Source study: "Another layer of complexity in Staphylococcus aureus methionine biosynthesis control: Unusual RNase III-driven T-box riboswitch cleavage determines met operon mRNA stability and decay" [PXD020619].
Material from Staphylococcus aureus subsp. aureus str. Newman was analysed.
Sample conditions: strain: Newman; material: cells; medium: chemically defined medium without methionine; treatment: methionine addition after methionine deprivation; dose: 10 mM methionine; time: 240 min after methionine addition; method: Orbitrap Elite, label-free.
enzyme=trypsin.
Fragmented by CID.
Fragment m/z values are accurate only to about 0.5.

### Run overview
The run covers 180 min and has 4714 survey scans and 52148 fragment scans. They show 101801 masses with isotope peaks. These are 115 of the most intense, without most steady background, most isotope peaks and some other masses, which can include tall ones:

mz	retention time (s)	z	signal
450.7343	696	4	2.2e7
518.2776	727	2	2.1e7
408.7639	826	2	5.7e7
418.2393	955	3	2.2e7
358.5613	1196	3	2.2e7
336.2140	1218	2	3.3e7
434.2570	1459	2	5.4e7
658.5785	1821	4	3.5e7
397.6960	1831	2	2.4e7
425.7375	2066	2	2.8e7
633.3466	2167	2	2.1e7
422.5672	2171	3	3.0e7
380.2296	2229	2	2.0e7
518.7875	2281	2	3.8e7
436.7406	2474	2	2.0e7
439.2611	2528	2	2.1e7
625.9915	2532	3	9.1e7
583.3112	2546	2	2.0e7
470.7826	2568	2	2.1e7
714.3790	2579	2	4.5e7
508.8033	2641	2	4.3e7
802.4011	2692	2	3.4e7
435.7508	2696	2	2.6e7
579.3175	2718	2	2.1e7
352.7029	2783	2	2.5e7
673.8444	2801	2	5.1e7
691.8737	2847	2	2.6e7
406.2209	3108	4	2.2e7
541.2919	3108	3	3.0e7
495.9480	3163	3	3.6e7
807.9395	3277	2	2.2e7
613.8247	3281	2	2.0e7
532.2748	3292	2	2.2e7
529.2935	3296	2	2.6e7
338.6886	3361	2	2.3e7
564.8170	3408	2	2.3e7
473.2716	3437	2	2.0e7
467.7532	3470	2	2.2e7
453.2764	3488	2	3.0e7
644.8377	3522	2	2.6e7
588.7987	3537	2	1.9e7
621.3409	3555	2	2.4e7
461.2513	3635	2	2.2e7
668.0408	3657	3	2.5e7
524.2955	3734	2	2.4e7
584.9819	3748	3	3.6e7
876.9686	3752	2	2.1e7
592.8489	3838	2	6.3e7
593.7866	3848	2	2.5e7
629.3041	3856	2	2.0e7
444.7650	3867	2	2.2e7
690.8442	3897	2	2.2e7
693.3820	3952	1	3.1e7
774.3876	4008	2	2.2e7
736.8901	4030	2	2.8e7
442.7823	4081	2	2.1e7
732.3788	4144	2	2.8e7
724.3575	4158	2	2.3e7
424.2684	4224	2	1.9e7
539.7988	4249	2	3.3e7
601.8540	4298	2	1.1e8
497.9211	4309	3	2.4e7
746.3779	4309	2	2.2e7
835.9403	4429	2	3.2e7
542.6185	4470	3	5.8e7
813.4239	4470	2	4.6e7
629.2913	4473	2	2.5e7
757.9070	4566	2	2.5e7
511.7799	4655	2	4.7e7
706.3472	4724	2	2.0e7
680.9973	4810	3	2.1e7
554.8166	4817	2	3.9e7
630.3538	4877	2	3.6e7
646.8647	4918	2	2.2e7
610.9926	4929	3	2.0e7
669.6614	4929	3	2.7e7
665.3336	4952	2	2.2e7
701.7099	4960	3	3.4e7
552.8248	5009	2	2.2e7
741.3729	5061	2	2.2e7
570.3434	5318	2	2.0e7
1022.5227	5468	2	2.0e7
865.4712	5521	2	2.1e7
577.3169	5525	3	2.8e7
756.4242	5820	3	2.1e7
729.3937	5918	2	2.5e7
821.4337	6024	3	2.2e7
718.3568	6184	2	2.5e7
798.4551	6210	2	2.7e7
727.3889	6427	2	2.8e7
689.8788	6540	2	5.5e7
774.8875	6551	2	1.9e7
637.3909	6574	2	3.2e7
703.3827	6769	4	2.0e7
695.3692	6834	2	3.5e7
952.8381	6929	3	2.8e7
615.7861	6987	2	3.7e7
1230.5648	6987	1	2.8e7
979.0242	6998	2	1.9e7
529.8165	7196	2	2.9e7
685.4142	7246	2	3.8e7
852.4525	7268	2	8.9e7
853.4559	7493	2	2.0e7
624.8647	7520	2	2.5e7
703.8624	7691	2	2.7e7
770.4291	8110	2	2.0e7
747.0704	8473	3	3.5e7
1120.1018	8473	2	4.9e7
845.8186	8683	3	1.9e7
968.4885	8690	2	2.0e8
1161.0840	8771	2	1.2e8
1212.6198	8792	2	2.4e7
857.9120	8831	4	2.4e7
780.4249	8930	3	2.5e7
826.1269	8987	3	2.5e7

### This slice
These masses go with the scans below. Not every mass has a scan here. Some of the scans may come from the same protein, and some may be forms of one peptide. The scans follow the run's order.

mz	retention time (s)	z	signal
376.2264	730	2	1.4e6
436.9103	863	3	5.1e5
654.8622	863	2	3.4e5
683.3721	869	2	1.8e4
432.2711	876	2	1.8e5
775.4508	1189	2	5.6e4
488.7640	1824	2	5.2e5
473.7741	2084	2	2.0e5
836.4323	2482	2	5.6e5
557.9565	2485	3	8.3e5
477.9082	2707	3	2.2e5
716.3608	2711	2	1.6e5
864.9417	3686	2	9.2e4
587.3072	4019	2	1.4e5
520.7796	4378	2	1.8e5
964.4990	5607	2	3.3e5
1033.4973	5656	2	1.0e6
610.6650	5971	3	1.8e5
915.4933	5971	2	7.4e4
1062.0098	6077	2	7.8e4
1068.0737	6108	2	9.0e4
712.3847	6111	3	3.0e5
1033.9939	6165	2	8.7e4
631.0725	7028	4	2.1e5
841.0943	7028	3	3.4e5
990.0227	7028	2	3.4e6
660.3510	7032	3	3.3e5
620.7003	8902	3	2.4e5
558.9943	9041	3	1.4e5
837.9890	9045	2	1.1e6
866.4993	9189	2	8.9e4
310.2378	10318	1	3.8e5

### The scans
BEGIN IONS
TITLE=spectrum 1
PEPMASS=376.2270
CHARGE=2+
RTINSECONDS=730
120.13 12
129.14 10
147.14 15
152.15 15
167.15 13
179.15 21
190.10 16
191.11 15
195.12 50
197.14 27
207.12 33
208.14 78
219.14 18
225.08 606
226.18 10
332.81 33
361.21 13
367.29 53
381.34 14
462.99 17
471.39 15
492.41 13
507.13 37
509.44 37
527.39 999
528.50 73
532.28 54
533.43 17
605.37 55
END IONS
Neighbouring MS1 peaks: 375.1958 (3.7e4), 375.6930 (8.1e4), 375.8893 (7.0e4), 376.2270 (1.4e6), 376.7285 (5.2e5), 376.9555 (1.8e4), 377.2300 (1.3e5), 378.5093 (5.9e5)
Putative peptide: SHPGLLK (confidence 85%)
From: Transcription termination/antitermination protein NusA (nusA, A0A0H3K8E2)
Peak labels: y5 at 527.39, b2 at 225.08, b2-NH3 at 208.14, y5 13C at 528.50, b6 at 605.37, precursor-H2O++ at 367.29, y5-H2O at 509.44, b2-H2O at 207.12, y6++ at 332.81, a2 at 197.14, y1 at 147.14

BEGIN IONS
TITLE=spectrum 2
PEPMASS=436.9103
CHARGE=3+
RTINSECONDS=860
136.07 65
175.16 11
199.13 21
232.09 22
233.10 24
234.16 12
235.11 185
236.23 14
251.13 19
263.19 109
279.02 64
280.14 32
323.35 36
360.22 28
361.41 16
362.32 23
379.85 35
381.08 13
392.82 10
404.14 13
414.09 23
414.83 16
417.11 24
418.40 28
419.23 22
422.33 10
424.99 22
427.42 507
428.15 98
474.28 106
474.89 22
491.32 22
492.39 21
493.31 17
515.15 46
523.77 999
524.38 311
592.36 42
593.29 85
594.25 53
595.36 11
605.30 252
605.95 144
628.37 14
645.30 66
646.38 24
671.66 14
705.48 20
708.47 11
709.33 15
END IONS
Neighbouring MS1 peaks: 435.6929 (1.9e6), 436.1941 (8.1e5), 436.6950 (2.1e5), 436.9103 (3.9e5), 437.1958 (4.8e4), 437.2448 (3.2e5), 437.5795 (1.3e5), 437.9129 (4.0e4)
Putative peptide: VYVNKVEQTTK (confidence 99%)
From: Transcription termination/antitermination protein NusA (nusA, A0A0H3K8E2)
Peak labels: y9++ at 523.77, y10++ at 605.30, a2 at 235.11, b2 at 263.19, y8++ at 474.28, imm. Y at 136.07, b3 at 362.32, y6 at 705.48

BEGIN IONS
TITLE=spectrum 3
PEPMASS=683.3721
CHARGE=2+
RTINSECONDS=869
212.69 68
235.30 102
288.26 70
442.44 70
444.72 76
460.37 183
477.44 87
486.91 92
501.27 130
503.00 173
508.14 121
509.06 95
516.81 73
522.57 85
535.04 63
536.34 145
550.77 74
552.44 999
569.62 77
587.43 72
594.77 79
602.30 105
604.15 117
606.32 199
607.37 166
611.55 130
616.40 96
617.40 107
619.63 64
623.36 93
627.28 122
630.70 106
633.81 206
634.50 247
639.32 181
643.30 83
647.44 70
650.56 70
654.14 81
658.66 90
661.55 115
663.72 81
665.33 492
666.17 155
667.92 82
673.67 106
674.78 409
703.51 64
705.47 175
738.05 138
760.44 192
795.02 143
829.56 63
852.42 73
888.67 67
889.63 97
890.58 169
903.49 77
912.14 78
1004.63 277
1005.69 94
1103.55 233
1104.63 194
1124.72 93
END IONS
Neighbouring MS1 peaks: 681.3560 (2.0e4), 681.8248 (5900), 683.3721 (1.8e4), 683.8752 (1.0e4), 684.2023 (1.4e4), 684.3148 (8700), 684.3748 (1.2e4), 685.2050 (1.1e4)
Compared with scan 2, the neutral mass is about 57.02 Da heavier. Shared peaks include scan 2's y6. Moved by the same mass, divided by the ion's charge: that scan's y8++ to 503.00, y9++ to 552.44.
Putative peptide: VYVNK(cam)VEQTTK (confidence 90%)
From: Transcription termination/antitermination protein NusA (nusA, A0A0H3K8E2)
Peak labels: y9++ at 552.44, precursor-H2O++ at 674.78, y8 at 1004.63, y9 at 1103.55, y5 at 606.32, y9 13C at 1104.63, b6 at 760.44, y6 at 705.47, y8++ at 503.00, y7 at 890.58, b5 at 661.55, a2 at 235.30, b7 at 889.63, y8 13C at 1005.69, y4 at 477.44, b5-H2O at 643.30

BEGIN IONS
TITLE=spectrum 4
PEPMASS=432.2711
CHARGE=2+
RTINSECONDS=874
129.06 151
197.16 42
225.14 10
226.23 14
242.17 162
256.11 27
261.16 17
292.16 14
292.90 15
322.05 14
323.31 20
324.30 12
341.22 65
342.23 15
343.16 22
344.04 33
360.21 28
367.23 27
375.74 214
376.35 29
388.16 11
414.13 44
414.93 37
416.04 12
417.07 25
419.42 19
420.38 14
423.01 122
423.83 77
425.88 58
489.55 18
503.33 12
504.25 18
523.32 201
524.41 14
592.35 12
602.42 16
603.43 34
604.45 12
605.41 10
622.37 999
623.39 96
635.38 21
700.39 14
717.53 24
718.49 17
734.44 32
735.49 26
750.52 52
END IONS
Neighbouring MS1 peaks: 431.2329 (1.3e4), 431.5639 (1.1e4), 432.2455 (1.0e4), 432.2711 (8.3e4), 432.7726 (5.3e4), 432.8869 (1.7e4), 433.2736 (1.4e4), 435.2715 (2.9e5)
Putative peptide: IKVYVNK (confidence 99%)
From: Transcription termination/antitermination protein NusA (nusA, A0A0H3K8E2)
Peak labels: y5 at 622.37, y6++ at 375.74, y4 at 523.32, b2 at 242.17, y1-H2O at 129.06, precursor-H2O++ at 423.01, y5 13C at 623.39, b3 at 341.22, y6 at 750.52, b5 at 603.43, y3 at 360.21, b6 at 717.53, y3-NH3 at 343.16, b3-H2O at 323.31, y4 13C at 524.41, b5 13C at 604.45

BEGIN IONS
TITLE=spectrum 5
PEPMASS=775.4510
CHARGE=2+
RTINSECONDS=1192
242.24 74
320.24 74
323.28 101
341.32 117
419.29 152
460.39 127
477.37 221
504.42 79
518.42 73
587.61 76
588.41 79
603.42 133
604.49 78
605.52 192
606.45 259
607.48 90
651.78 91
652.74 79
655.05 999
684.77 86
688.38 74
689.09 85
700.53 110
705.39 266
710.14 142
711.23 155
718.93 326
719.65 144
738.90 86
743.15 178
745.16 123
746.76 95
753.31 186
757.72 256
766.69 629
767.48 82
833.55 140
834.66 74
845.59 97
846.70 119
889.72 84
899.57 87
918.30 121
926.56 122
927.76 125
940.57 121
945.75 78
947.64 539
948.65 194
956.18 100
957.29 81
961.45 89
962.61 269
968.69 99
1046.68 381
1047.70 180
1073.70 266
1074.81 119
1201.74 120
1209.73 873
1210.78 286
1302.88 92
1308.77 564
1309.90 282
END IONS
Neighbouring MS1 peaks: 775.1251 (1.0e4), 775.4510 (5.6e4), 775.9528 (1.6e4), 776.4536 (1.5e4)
Compared with scan 3, the neutral mass is about 184.16 Da heavier. Recurring here: that scan's y4, y5 and y6. Shifted by that mass: scan 3's b5 to 845.59 (b7 here), b7 to 1073.70 (b9 here).
Putative peptide: IKVYVNKVEQTTK (confidence 99%)
From: Transcription termination/antitermination protein NusA (nusA, A0A0H3K8E2)
Peak labels: y11++ at 655.05, y10 at 1209.73, precursor-H2O++ at 766.69, y11 at 1308.77, y8 at 947.64, y9 at 1046.68, y12++ at 718.93, y10 13C at 1210.78, y11 13C at 1309.90, y6 at 705.39, b9 at 1073.70, y5 at 606.45, y4 at 477.37, y8 13C at 948.65, y10++ at 605.52, y9 13C at 1047.70, y7 at 833.55, b5 at 603.42, y4-NH3 at 460.39, b8-H2O at 926.56, b10 at 1201.74, b9 13C at 1074.81, b3 at 341.32, b6-NH3 at 700.53, b3-H2O at 323.28, b7 at 845.59, b11 at 1302.88, y5 13C at 607.48, y5-H2O at 588.41, b4 at 504.42, y6-NH3 at 688.38, y7 13C at 834.66, b2 at 242.24

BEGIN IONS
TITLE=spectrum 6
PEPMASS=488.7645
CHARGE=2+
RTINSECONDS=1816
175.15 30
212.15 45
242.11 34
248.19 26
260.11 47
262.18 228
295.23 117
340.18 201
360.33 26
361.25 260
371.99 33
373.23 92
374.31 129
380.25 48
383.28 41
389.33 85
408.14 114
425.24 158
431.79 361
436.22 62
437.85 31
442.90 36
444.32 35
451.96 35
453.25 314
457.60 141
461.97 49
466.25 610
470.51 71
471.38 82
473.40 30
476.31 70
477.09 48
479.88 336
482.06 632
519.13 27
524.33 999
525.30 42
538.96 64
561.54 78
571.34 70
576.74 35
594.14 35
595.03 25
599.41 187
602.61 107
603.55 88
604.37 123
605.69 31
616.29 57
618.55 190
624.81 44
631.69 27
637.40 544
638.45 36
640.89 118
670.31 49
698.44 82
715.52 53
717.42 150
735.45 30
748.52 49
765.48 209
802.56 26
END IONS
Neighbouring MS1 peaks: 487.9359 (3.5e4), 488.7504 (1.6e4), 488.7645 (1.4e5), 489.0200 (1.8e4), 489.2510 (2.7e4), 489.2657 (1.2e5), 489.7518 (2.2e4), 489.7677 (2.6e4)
Putative peptide: (cam)-GPQIYVSR (confidence 80%)
From: Transcription termination/antitermination protein NusA (nusA, A0A0H3K8E2), if the peptide is right
Peak labels: y4 at 524.33, y5 at 637.40, y7++ at 431.79, precursor-H2O++ at 479.88, b4 at 453.25, y3 at 361.25, y2 at 262.18, y6 at 765.48, b3 at 340.18, b5-NH3 at 599.41, a4 at 425.24, y6-H2O++ at 374.31, b6-NH3 at 698.44, b4-NH3 at 436.22, b5 at 616.29, b6 at 715.52, y6-NH3 at 748.52, b2 at 212.15, y4 13C at 525.30, y6++ at 383.28, y5 13C at 638.45, y1 at 175.15, b7 at 802.56

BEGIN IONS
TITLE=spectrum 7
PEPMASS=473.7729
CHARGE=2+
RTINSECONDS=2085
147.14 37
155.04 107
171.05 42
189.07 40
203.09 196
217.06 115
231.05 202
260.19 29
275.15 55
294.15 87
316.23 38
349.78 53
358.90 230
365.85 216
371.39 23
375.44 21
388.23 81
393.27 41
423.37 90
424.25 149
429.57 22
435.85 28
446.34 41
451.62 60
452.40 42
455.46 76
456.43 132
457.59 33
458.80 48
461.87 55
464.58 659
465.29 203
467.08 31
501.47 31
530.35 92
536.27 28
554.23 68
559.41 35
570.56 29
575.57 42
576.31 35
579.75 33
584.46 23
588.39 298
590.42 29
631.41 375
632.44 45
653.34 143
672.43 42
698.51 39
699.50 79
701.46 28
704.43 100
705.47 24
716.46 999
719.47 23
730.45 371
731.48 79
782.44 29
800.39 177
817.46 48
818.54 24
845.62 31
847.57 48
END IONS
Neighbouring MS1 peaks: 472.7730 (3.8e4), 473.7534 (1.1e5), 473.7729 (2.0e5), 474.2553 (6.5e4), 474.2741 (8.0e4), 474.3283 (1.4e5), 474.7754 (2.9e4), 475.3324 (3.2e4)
Putative peptide: VMQSLIQK (confidence 99%)
From: Regulatory protein RecX (recX, A6QI55)
Peak labels: y6 at 716.46, precursor-H2O++ at 464.58, y5 at 588.39, y6++ at 358.90, b2 at 231.05, a2 at 203.09, b7 at 800.39, y7++ at 424.25, y3 at 388.23, y2 at 275.15, b6 at 672.43, y1 at 147.14, b7-H2O at 782.44

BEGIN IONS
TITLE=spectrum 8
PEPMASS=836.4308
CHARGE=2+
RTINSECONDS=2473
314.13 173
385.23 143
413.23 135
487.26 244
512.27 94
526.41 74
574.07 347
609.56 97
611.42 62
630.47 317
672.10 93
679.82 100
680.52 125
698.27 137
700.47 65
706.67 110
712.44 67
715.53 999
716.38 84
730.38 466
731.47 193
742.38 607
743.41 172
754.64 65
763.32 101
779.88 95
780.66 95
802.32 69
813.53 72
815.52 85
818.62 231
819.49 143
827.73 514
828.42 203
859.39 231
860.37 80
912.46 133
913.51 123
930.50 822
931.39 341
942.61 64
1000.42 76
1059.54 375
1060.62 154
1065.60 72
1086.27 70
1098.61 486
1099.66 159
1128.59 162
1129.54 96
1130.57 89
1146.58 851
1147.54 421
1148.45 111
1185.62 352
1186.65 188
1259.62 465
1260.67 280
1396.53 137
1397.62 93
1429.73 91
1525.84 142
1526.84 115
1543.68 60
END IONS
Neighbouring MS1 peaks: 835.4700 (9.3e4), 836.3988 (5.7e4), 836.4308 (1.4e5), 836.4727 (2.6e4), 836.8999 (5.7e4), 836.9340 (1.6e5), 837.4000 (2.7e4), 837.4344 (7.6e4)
Putative peptide: IEAVLSEAERSPNEK (confidence 99%)
From: Transcription termination/antitermination protein NusA (nusA, A0A0H3K8E2)
Peak labels: y13++ at 715.53, y10 at 1146.58, y8 at 930.50, b7 at 742.38, precursor-H2O++ at 827.73, b10 at 1098.61, y6 at 730.38, y11 at 1259.62, y10 13C at 1147.54, y9 at 1059.54, b11 at 1185.62, y10++ at 574.07, y8 13C at 931.39, y11++ at 630.47, y11 13C at 1260.67, y4 at 487.26, y7 at 859.39, y6 13C at 731.47, b11 13C at 1186.65, b3 at 314.13, b7 13C at 743.41, y10-H2O at 1128.59, b10 13C at 1099.66, y9 13C at 1060.62, a4 at 385.23, b14 at 1525.84, b4 at 413.23, y8-H2O at 912.46, b14 13C at 1526.84, y12++ at 679.82, y14++ at 779.88, y13 at 1429.73, y7 13C at 860.37, b5 at 526.41, b8 at 813.53, y6-H2O at 712.44, b9 at 942.61

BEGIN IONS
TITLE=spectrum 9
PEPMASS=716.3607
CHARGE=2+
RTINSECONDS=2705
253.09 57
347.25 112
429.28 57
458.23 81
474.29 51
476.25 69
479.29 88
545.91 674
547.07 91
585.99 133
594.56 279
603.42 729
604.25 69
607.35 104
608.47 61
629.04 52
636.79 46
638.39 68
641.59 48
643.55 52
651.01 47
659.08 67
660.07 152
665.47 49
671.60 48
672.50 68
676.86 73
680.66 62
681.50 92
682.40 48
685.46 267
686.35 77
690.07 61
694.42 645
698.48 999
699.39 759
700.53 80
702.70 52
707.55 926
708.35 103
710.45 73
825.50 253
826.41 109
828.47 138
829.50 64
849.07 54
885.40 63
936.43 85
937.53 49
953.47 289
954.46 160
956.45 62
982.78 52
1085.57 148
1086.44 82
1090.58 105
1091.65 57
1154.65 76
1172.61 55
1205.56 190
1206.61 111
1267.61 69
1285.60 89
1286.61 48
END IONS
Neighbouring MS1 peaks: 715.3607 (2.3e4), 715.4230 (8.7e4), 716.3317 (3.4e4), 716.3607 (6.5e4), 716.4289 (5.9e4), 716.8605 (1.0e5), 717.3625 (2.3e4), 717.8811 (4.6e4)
Putative peptide: LIDHQDYAESLK (confidence 99%)
From: Regulatory protein RecX (recX, A6QI55)
Peak labels: precursor-H2O++ at 707.55, y10++ at 603.42, y9++ at 545.91, a6 at 694.42, y8 at 953.47, y7 at 825.50, y10 at 1205.56, y8 13C at 954.46, y11++ at 660.07, b9 at 1085.57, y3 at 347.25, y10 13C at 1206.61, y7 13C at 826.41, y9 at 1090.58, b5 at 607.35, b11 at 1285.60, b4 at 479.29, y8-NH3 at 936.43, b9 13C at 1086.44, y4-H2O at 458.23, b10-H2O at 1154.65, y6 at 710.45, y4 at 476.25, b11-H2O at 1267.61, b7 at 885.40, b8 at 956.45, y9 13C at 1091.65, b10 at 1172.61, y8-NH3 13C at 937.53, b11 13C at 1286.61

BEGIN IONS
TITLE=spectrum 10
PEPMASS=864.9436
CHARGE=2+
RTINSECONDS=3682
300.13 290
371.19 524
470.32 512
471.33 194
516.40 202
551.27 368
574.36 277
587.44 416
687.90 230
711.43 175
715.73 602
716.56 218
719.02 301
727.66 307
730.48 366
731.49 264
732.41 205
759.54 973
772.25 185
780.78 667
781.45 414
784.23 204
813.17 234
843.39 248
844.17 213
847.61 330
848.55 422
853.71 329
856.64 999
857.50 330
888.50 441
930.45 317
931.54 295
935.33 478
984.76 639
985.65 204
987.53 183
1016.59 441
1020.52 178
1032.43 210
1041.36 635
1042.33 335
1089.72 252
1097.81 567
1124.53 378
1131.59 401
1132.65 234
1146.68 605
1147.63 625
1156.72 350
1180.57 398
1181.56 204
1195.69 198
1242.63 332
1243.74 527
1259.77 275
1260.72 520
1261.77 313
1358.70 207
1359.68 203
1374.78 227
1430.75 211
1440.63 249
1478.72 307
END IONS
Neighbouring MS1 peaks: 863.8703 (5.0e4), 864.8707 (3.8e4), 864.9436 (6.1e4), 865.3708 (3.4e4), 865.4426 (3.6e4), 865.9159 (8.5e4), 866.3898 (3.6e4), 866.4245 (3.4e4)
Against scan 8, this peptide measures about 57.03 Da heavier. The peaks in common include scan 8's y6, y8, y10, y11 and y13++. Shifted by that mass: that scan's b3 to 371.19, b4 to 470.32, b11 to 1242.63.
Putative peptide: (cam)-IEAVLSEAERSPNEK (confidence 65%); or IE(cam)AVLSEAERSPNEK (confidence 5%)
The fragments leave the site open.
From: Transcription termination/antitermination protein NusA (nusA, A0A0H3K8E2), if the peptide is right
Peak labels under the best match: y10 at 1146.68, y13++ at 715.73, b3 at 371.19, b4 at 470.32, b7-H2O at 781.45, y6 at 730.48, b11 at 1242.63, y8 at 930.45, b13++ at 727.66, b2 at 300.13, y5 at 574.36, y11 at 1259.77, y12 at 1358.70, y12 13C at 1359.68, b4 13C at 471.33

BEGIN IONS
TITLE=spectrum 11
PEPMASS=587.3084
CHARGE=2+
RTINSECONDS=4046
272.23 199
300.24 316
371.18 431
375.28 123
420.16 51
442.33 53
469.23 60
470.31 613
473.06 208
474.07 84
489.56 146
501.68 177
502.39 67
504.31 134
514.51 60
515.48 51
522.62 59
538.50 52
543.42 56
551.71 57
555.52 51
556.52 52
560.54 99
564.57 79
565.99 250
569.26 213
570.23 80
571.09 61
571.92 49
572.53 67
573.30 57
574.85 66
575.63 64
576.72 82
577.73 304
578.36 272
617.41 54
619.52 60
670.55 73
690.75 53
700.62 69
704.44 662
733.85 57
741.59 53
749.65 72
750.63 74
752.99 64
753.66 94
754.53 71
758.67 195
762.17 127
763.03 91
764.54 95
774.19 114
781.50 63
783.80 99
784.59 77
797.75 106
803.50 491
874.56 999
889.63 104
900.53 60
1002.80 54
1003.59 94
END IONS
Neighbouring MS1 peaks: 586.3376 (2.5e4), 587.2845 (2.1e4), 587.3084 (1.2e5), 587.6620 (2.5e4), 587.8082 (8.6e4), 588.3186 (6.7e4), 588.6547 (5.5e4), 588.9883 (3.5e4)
Putative peptide: (cam)-IEAVLSEAER (confidence 85%)
From: Transcription termination/antitermination protein NusA (nusA, A0A0H3K8E2)
Peak labels: y8 at 874.56, y6 at 704.44, b4 at 470.31, y7 at 803.50, b3 at 371.18, b2 at 300.24, precursor-H2O++ at 578.36, a2 at 272.23, y4 at 504.31, y3 at 375.28, y9 at 1003.59, b6 at 670.55, y9++ at 502.39, b7-H2O at 781.50, a4 at 442.33

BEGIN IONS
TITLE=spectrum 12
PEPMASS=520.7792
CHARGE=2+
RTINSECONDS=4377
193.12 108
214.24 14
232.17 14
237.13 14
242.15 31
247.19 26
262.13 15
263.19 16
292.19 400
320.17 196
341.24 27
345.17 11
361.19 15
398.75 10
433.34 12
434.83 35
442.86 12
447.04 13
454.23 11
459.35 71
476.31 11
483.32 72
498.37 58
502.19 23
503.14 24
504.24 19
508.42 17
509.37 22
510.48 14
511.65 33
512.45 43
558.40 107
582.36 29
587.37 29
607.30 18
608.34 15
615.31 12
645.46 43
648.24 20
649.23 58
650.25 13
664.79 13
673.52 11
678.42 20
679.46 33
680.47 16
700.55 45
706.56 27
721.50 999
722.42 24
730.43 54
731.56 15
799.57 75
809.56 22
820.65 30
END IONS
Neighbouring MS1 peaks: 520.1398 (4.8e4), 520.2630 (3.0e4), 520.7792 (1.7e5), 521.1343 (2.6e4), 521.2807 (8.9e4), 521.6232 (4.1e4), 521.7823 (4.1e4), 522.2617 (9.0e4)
Putative peptide: (cam)-YVYVNLGR (confidence 85%)
From: Transcription termination/antitermination protein NusA (nusA, A0A0H3K8E2)
Peak labels: y6 at 721.50, a2 at 292.19, b2 at 320.17, a1 at 193.12, y5 at 558.40, b3 at 483.32, y4 at 459.35, b5-NH3 at 679.46, y7 at 820.65, b4 at 582.36, y6 13C at 722.42, b6 at 809.56, b5-H2O at 678.42, b5-NH3 13C at 680.47

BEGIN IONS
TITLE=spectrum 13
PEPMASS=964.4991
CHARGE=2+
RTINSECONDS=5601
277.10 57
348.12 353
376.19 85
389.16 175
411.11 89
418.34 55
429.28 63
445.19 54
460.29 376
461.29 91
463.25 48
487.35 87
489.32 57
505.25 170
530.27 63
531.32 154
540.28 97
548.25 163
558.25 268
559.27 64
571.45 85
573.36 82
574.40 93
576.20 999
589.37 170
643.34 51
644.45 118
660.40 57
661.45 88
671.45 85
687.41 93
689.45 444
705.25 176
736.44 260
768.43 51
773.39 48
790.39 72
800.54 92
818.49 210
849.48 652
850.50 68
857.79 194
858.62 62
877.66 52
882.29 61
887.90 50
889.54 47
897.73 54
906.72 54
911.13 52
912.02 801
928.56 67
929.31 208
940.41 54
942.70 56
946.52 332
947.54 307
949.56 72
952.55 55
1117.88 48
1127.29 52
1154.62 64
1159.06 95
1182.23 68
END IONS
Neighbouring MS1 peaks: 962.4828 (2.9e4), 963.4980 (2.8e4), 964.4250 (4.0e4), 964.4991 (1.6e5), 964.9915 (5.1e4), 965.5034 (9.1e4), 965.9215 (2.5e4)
Putative peptide: unassigned

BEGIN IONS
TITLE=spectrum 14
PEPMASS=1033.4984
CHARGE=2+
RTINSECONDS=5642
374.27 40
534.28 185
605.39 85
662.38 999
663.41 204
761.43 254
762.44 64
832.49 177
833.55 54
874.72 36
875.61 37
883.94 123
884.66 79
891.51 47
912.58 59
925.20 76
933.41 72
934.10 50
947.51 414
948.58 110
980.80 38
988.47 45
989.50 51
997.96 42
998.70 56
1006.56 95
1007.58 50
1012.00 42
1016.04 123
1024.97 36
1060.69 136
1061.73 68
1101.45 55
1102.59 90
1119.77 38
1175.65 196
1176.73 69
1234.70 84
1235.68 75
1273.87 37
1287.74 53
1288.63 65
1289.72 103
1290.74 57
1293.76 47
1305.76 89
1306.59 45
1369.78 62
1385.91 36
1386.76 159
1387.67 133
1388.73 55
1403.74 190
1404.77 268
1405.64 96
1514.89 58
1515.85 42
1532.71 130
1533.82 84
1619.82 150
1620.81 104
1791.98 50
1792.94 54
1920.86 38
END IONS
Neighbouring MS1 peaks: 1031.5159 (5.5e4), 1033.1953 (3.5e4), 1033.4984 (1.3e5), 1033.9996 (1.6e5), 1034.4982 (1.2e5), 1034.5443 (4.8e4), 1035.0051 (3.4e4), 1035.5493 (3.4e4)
Putative peptide: ISVFSENNDIDAVGAC(cam)VGAK (confidence 99%)
From: Transcription termination/antitermination protein NusA (nusA, A0A0H3K8E2)
Peak labels: y7 at 662.38, y10 at 947.51, b13 at 1404.77, y8 at 761.43, b6 at 663.41, y12 at 1175.65, y14 at 1403.74, y5 or b5 at 534.28, y9 at 832.49, b13-H2O at 1386.76, y16 at 1619.82, y11 at 1060.69, y15 or b15 at 1532.71, y17++ at 883.94, y10 13C at 948.58, y16 13C at 1620.81, y13 at 1289.72, b13 13C at 1405.64, b9 at 1006.56, b10-NH3 at 1102.59, b12 at 1305.76, y6 at 605.39, b11 at 1234.70, b11 13C at 1235.68, y12 13C at 1176.73, y11 13C at 1061.73, b12-NH3 at 1288.63, y8 13C at 762.44, y13 13C at 1290.74, b10-H2O at 1101.45, y9 13C at 833.55, b17 13C at 1792.94, b12-H2O at 1287.74, b9-NH3 at 989.50, b17 at 1791.98, b9 13C at 1007.58, b8 at 891.51, b12 13C at 1306.59, b9-H2O at 988.47, y4 at 374.27, b10 at 1119.77

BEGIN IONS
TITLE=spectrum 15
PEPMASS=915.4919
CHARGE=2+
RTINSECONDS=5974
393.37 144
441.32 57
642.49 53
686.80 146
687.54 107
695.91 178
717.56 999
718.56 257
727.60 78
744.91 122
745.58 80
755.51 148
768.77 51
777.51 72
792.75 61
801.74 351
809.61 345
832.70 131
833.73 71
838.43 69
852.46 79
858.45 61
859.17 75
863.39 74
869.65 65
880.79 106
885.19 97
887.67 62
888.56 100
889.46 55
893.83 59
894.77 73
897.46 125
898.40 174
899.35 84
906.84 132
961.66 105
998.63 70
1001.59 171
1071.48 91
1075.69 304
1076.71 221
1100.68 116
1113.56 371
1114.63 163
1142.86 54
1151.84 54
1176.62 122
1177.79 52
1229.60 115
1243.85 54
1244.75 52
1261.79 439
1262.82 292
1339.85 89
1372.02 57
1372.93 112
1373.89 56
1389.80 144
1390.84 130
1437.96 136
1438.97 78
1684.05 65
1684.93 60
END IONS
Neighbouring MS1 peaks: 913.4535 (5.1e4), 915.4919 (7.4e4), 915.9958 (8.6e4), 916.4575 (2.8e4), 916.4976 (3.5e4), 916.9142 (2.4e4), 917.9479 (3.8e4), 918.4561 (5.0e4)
Putative peptide: IDIVQWNEDPKVFVK (confidence 99%)
From: Transcription termination/antitermination protein NusA (nusA, A0A0H3K8E2)
Peak labels: y6 at 717.56, y10 at 1261.79, b9 at 1113.56, y13++ at 801.74, y9 at 1075.69, y10 13C at 1262.82, y6 13C at 718.56, y9 13C at 1076.71, b9 13C at 1114.63, b6 at 755.51, y3 at 393.37, y11 at 1389.80, b12 at 1437.96, precursor-H2O++ at 906.84, y7 at 832.70, y11 13C at 1390.84, y12++ at 744.91, y8 at 961.66, b7-NH3 at 852.46, b12 13C at 1438.97, a6 at 727.60, y14++ at 859.17, y7 13C at 833.73, b8 at 998.63, b7 at 869.65, b14 at 1684.05, b14 13C at 1684.93, b4 at 441.32, y10-H2O at 1243.85

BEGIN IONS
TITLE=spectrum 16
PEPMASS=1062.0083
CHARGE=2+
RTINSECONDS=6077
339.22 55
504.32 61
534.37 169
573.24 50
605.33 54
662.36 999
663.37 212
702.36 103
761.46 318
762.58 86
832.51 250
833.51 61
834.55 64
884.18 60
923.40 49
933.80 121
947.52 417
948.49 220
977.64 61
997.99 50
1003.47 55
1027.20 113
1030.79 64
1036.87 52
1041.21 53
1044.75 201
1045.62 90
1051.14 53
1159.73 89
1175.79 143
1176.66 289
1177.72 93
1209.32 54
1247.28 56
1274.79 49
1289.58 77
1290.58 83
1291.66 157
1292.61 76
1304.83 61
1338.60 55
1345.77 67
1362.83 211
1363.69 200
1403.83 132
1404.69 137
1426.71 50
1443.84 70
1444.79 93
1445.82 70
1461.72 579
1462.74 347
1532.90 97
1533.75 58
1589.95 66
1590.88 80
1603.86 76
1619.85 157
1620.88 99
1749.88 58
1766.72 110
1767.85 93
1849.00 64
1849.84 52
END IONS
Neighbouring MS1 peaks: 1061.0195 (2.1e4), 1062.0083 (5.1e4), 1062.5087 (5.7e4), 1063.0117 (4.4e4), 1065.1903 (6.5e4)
Relative to scan 14, this peptide measures about 57.02 Da heavier. The peaks in common include that scan's y8, y9, y10, y12, y13, y14, y16 and y17++. Moved by the same mass: scan 14's b8 to 948.49, b10 to 1176.66, b11 to 1291.66, b12 to 1362.83, b13 to 1461.72.
Putative peptide: (cam)-ISVFSENNDIDAVGAC(cam)VGAK (confidence 70%)
From: Transcription termination/antitermination protein NusA (nusA, A0A0H3K8E2), if the peptide is right
Peak labels: y7 at 662.36, b13 at 1461.72, y10 at 947.52, b13 13C at 1462.74, y8 at 761.46, b10 at 1176.66, y9 at 832.51, b8 at 948.49, y7 13C at 663.37, b12 at 1362.83, b12 13C at 1363.69, y5 at 534.37, y16 at 1619.85, b11 at 1291.66, y12 at 1175.79, y14 13C at 1404.69, y14 at 1403.83, y18++ at 933.80, y17 at 1766.72, b6-H2O or y14++ at 702.36, y16 13C at 1620.88, y15 at 1532.90, b13-NH3 at 1444.79, b10 13C at 1177.72, y17 13C at 1767.85, b10-NH3 at 1159.73, y8 13C at 762.58, b15 13C at 1590.88, y13 at 1289.58, b11 13C at 1292.61, b13-H2O at 1443.84, b13-NH3 13C at 1445.82, b12-NH3 at 1345.77, b15 at 1589.95, b7 at 834.55, y9 13C at 833.51, b4 at 504.32, y17++ at 884.18, y15 13C at 1533.75, b3-H2O at 339.22, y6 at 605.33, b5-H2O at 573.24

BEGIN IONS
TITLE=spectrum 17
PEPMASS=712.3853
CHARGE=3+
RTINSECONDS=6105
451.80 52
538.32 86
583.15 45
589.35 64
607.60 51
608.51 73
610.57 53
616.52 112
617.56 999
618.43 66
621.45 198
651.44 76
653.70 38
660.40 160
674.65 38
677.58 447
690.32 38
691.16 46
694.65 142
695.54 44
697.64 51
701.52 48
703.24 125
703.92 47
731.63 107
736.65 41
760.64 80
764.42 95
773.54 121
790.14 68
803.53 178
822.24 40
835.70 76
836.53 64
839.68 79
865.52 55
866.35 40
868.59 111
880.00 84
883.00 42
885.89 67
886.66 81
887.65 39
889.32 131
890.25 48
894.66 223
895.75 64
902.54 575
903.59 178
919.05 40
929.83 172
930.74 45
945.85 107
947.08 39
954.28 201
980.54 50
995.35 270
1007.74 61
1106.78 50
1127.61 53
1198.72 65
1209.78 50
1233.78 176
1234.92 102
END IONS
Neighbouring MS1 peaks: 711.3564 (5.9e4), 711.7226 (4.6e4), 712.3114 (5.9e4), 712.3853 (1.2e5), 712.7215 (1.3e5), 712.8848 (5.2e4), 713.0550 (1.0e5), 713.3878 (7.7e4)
Putative peptide: RLFEQEVPEIYDGTVIVK (confidence 99%)
From: Transcription termination/antitermination protein NusA (nusA, A0A0H3K8E2)
Peak labels: y11++ at 617.56, b7 at 902.54, b17++ at 995.35, y8 at 894.66, b10++ at 621.45, b6 at 803.53, b7 13C at 903.59, y11 at 1233.78, b15++ at 889.32, b11++ at 703.24, y6 at 616.52, y7 or y13++ at 731.63, b16++ at 945.85, y11 13C at 1234.92, b15-H2O++ at 880.00, b12++ at 760.64, b14++ at 839.68, y8 13C at 895.75, y9 at 1007.74, b7++ at 451.80

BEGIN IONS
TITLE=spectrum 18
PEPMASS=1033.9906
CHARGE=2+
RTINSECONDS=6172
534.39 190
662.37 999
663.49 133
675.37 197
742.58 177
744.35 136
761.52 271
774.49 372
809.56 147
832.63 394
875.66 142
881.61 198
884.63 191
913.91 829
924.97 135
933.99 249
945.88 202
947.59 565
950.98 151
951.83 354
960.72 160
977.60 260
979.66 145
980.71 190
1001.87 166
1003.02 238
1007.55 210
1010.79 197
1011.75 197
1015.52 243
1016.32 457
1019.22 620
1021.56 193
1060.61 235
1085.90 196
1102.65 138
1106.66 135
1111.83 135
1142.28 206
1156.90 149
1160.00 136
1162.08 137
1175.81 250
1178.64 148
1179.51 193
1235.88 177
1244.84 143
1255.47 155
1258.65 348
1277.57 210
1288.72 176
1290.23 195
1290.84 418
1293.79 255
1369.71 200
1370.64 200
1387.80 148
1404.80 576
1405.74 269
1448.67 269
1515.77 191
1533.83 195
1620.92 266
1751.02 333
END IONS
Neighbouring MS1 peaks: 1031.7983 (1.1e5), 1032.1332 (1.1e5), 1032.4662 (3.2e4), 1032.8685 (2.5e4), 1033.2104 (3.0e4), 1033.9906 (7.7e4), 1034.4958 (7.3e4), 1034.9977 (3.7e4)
Against scan 14, the neutral mass is about 0.98 Da heavier. Recurring here: scan 14's b6, y7, y8, y9, y10, y11 and y12.
Putative peptide: ISVFSENN(deam)DIDAVGAC(cam)VGAK (confidence 80%); or ISVFSEN(deam)NDIDAVGAC(cam)VGAK (confidence 15%)
The fragments leave the site open.
From: Transcription termination/antitermination protein NusA (nusA, A0A0H3K8E2)
Peak labels under the best match: y7 at 662.37, y14 at 1404.80, y10 at 947.59, y13 at 1290.84, y9 at 832.63, y8 at 761.52, y16 at 1620.92, y19++ at 977.60, y12 at 1175.81, y18++ at 933.99, y11 at 1060.61, b9 at 1007.55, y15 or b15 at 1533.83, b15-H2O or y15-H2O at 1515.77, y17++ at 884.63, y5 or b5 at 534.39, b12-H2O at 1288.72, b13-H2O at 1387.80, b10-H2O at 1102.65, b6 at 663.49

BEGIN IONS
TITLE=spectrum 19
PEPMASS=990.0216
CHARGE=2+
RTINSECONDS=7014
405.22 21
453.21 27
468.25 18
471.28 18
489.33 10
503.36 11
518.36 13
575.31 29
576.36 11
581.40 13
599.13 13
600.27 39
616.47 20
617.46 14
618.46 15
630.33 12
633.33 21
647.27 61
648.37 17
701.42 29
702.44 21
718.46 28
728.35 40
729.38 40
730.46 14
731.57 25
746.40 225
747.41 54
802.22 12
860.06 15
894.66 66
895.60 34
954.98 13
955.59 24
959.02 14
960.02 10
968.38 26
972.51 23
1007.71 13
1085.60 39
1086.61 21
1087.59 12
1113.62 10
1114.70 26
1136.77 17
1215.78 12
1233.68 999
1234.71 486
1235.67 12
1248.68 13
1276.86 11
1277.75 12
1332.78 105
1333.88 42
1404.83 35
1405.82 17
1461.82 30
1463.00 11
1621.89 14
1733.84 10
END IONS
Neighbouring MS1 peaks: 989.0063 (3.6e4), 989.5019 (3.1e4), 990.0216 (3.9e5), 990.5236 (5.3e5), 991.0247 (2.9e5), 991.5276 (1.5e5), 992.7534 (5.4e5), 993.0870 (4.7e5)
Against scan 17, this peptide measures about 156.11 Da lighter. The peaks in common include scan 17's y6, y8 and y11. Shifted by that mass: that scan's b6 to 647.27 (b5 here), b7 to 746.40 (b6 here).
Putative peptide: LFEQEVPEIYDGTVIVK (confidence 99%)
From: Transcription termination/antitermination protein NusA (nusA, A0A0H3K8E2)
Peak labels: y11 at 1233.68, y11 13C at 1234.71, b6 at 746.40, y12 at 1332.78, y8 at 894.66, b5 at 647.27, b6 13C at 747.41, y12 13C at 1333.88, b6-NH3 at 729.38, b6-H2O at 728.35, b9 at 1085.60, y8 13C at 895.60, y13 at 1461.82, a6 at 718.46, b8-NH3 at 955.59, b8 at 972.51, b9 13C at 1086.61, y6 at 616.47, b5 13C at 648.37, b6-NH3 13C at 730.46, b10 at 1248.68, y13 13C at 1463.00

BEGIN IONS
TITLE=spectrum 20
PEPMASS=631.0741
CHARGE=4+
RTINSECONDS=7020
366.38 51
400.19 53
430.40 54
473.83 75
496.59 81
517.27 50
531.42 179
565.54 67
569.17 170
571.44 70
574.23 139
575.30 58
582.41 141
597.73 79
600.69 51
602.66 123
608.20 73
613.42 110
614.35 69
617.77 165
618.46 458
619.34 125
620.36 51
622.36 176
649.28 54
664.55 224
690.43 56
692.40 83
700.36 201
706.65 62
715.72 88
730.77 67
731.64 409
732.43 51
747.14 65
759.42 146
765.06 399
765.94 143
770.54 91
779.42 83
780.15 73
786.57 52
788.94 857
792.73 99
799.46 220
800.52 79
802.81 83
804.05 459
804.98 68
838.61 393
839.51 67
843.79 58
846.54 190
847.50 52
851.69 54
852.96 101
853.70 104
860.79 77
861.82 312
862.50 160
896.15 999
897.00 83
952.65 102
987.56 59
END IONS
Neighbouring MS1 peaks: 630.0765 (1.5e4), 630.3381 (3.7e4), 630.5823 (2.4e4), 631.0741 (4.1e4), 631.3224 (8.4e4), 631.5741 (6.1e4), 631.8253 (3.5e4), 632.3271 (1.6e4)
Putative peptide: KDVVEEVFDDRDEVDLSTALVK (confidence 99%)
From: Transcription termination/antitermination protein NusA (nusA, A0A0H3K8E2)
Peak labels: b15++ at 896.15, y6 at 618.46, y7 at 731.64, b14++ at 838.61, y15++ at 861.82, y12-H2O++ or b17+++ at 664.55, b7 at 799.46, b6 at 700.36, y8 at 846.54, y5 at 531.42, y6 13C at 619.34, b16++ at 952.65, y15-H2O++ at 852.96, b7 13C at 800.52, b5 at 571.44, y4 at 430.40, y8 13C at 847.50, y7++ at 366.38

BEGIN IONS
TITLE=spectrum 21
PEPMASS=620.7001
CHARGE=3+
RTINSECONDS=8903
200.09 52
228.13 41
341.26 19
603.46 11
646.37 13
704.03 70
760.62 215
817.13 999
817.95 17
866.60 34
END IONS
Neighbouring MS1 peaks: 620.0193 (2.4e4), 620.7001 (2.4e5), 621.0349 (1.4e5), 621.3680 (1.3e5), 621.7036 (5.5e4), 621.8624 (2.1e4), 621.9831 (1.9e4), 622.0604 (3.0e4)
Putative peptide: (cam)-AVLIDAIEAALITAYKK (confidence 35%)
From: Transcription termination/antitermination protein NusA (nusA, A0A0H3K8E2), if the peptide is right
Peak labels: y15++ at 817.13, y14++ at 760.62, y13++ at 704.03, a2 at 200.09, b2 at 228.13, y16++ at 866.60, b3 at 341.26

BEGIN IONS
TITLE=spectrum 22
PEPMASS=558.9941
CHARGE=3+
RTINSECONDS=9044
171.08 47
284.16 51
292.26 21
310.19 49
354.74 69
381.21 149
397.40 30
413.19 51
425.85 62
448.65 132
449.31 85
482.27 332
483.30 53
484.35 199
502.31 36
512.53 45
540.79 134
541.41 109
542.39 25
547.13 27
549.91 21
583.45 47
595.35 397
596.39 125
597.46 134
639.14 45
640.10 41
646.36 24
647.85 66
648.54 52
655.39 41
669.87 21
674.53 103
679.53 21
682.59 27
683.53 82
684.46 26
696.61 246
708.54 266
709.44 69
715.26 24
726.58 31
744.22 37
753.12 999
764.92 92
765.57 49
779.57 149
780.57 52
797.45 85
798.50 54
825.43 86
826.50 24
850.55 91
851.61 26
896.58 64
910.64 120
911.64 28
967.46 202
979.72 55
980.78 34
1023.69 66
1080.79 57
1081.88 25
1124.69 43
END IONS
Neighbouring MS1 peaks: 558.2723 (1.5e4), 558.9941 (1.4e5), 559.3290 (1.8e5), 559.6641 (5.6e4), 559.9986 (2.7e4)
Putative peptide: AVLIDAIEAALITAYK (confidence 99%)
From: Transcription termination/antitermination protein NusA (nusA, A0A0H3K8E2)
Peak labels: y14++ at 753.12, y5 at 595.35, y4 at 482.27, y6 at 708.54, y13++ at 696.61, b10 at 967.46, b10++ or a5 at 484.35, y3 at 381.21, y7 at 779.57, b12++ at 597.46, b11++ at 540.79, b9++ at 448.65, y5 13C at 596.39, b14-H2O++ at 674.53, b15++ at 764.92, y8 at 850.55, b8 at 825.43, a8 at 797.45, b14++ at 683.53, y6++ at 354.74, y6 13C at 709.44, b13++ at 647.85, b9 at 896.58, y8++ at 425.85, y4 13C at 483.30, y7 13C at 780.57, b3 at 284.16, y2 at 310.19, b6 at 583.45, b2 at 171.08, b4 at 397.40, y8 13C at 851.61, b8 13C at 826.50

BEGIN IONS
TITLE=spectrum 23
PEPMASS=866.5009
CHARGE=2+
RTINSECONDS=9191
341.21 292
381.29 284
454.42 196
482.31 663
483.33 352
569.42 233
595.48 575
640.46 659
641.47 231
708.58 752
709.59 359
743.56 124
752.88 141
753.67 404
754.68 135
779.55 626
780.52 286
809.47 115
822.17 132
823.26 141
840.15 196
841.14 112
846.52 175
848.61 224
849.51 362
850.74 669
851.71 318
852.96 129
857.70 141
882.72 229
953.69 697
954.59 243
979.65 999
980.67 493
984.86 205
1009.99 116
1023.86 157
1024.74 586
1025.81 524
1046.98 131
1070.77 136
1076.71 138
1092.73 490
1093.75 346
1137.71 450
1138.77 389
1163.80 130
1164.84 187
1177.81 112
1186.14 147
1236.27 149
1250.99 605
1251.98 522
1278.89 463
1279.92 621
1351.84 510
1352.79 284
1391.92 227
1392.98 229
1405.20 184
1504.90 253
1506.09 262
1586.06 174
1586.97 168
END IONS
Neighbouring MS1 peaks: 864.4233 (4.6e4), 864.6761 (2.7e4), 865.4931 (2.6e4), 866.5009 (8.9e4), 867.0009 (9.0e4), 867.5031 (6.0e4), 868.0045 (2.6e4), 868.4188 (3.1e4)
Relative to scan 22, this peptide measures about 57.03 Da heavier. Recurring here: scan 22's y3, y4, y5, y6, y7 and y8. Shifted by that mass: that scan's b3 to 341.21, b4 to 454.42, b6 to 640.46, b8 to 882.72, b9 to 953.69.
Putative peptide: (cam)-AVLIDAIEAALITAYK (confidence 75%)
From: Transcription termination/antitermination protein NusA (nusA, A0A0H3K8E2), if the peptide is right
Peak labels: y9 at 979.65, y6 at 708.58, b9 at 953.69, y8 at 850.74, y4 at 482.31, b6 at 640.46, y7 at 779.55, b12 at 1250.99, b10 at 1024.74, y5 at 595.48, b12 13C at 1251.98, b13 at 1351.84, y9 13C at 980.67, y10 at 1092.73, y12 at 1278.89, b11 at 1137.71, b7 at 753.67, b11 13C at 1138.77, y6 13C at 709.59, y10 13C at 1093.75, y8 13C at 851.71, b3 at 341.21, y7 13C at 780.52, b13 13C at 1352.79, y3 at 381.29, y14 13C at 1506.09, y14 at 1504.90, b9 13C at 954.59, b5 at 569.42, b6 13C at 641.47, b8 at 882.72, y13 13C at 1392.98, y13 at 1391.92, b4 at 454.42, b15 at 1586.06, b15 13C at 1586.97, precursor-H2O++ at 857.70, b7 13C at 754.68, y11 at 1163.80

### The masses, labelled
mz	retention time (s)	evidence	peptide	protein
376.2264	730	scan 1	SHPGLLK	nusA
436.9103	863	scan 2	VYVNKVEQTTK	nusA
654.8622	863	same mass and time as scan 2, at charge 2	VYVNKVEQTTK	nusA
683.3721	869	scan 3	VYVNK(cam)VEQTTK	nusA
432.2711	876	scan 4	IKVYVNK	nusA
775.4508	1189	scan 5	IKVYVNKVEQTTK	nusA
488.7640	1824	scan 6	(cam)-GPQIYVSR (uncertain)	nusA, if the peptide is right
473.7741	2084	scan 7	VMQSLIQK	recX
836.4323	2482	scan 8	IEAVLSEAERSPNEK	nusA
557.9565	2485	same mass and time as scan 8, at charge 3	IEAVLSEAERSPNEK	nusA
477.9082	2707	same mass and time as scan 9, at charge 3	LIDHQDYAESLK	recX
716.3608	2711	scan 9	LIDHQDYAESLK	recX
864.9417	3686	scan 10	(cam)-IEAVLSEAERSPNEK (uncertain)	nusA, if the peptide is right
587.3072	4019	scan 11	(cam)-IEAVLSEAER	nusA
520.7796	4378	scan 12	(cam)-YVYVNLGR	nusA
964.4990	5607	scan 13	unlabelled	-
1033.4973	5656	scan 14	ISVFSENNDIDAVGAC(cam)VGAK	nusA
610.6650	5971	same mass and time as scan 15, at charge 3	IDIVQWNEDPKVFVK	nusA
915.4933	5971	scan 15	IDIVQWNEDPKVFVK	nusA
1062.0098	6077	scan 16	(cam)-ISVFSENNDIDAVGAC(cam)VGAK (uncertain)	nusA, if the peptide is right
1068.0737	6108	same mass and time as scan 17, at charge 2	RLFEQEVPEIYDGTVIVK	nusA
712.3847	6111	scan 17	RLFEQEVPEIYDGTVIVK	nusA
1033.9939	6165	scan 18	ISVFSENN(deam)DIDAVGAC(cam)VGAK (site uncertain)	nusA
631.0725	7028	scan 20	KDVVEEVFDDRDEVDLSTALVK	nusA
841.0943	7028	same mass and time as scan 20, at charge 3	KDVVEEVFDDRDEVDLSTALVK	nusA
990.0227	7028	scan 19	LFEQEVPEIYDGTVIVK	nusA
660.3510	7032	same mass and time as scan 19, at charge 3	LFEQEVPEIYDGTVIVK	nusA
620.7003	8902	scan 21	(cam)-AVLIDAIEAALITAYKK (only a guess)	nusA, if the peptide is right
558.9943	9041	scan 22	AVLIDAIEAALITAYK	nusA
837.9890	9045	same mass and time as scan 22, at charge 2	AVLIDAIEAALITAYK	nusA
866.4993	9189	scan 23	(cam)-AVLIDAIEAALITAYK (uncertain)	nusA, if the peptide is right
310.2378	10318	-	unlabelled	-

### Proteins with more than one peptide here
- Scans 1, 2, 3, 4, 5, 8, 11, 12, 14, 15, 17, 18, 19, 20 and 22: 13 peptides of Transcription termination/antitermination protein NusA (nusA, A0A0H3K8E2). These scans cover residues 22-37, 63-84, 150-172, 179-191, 200-224, 236-255 and 271-285 of its 391 residues. Scans 6, 10, 16, 21 and 23 may belong here too.
- Scans 7 and 9: 2 peptides of Regulatory protein RecX (recX, A6QI55). These scans cover residues 106-117 and 183-190 of its 272 residues.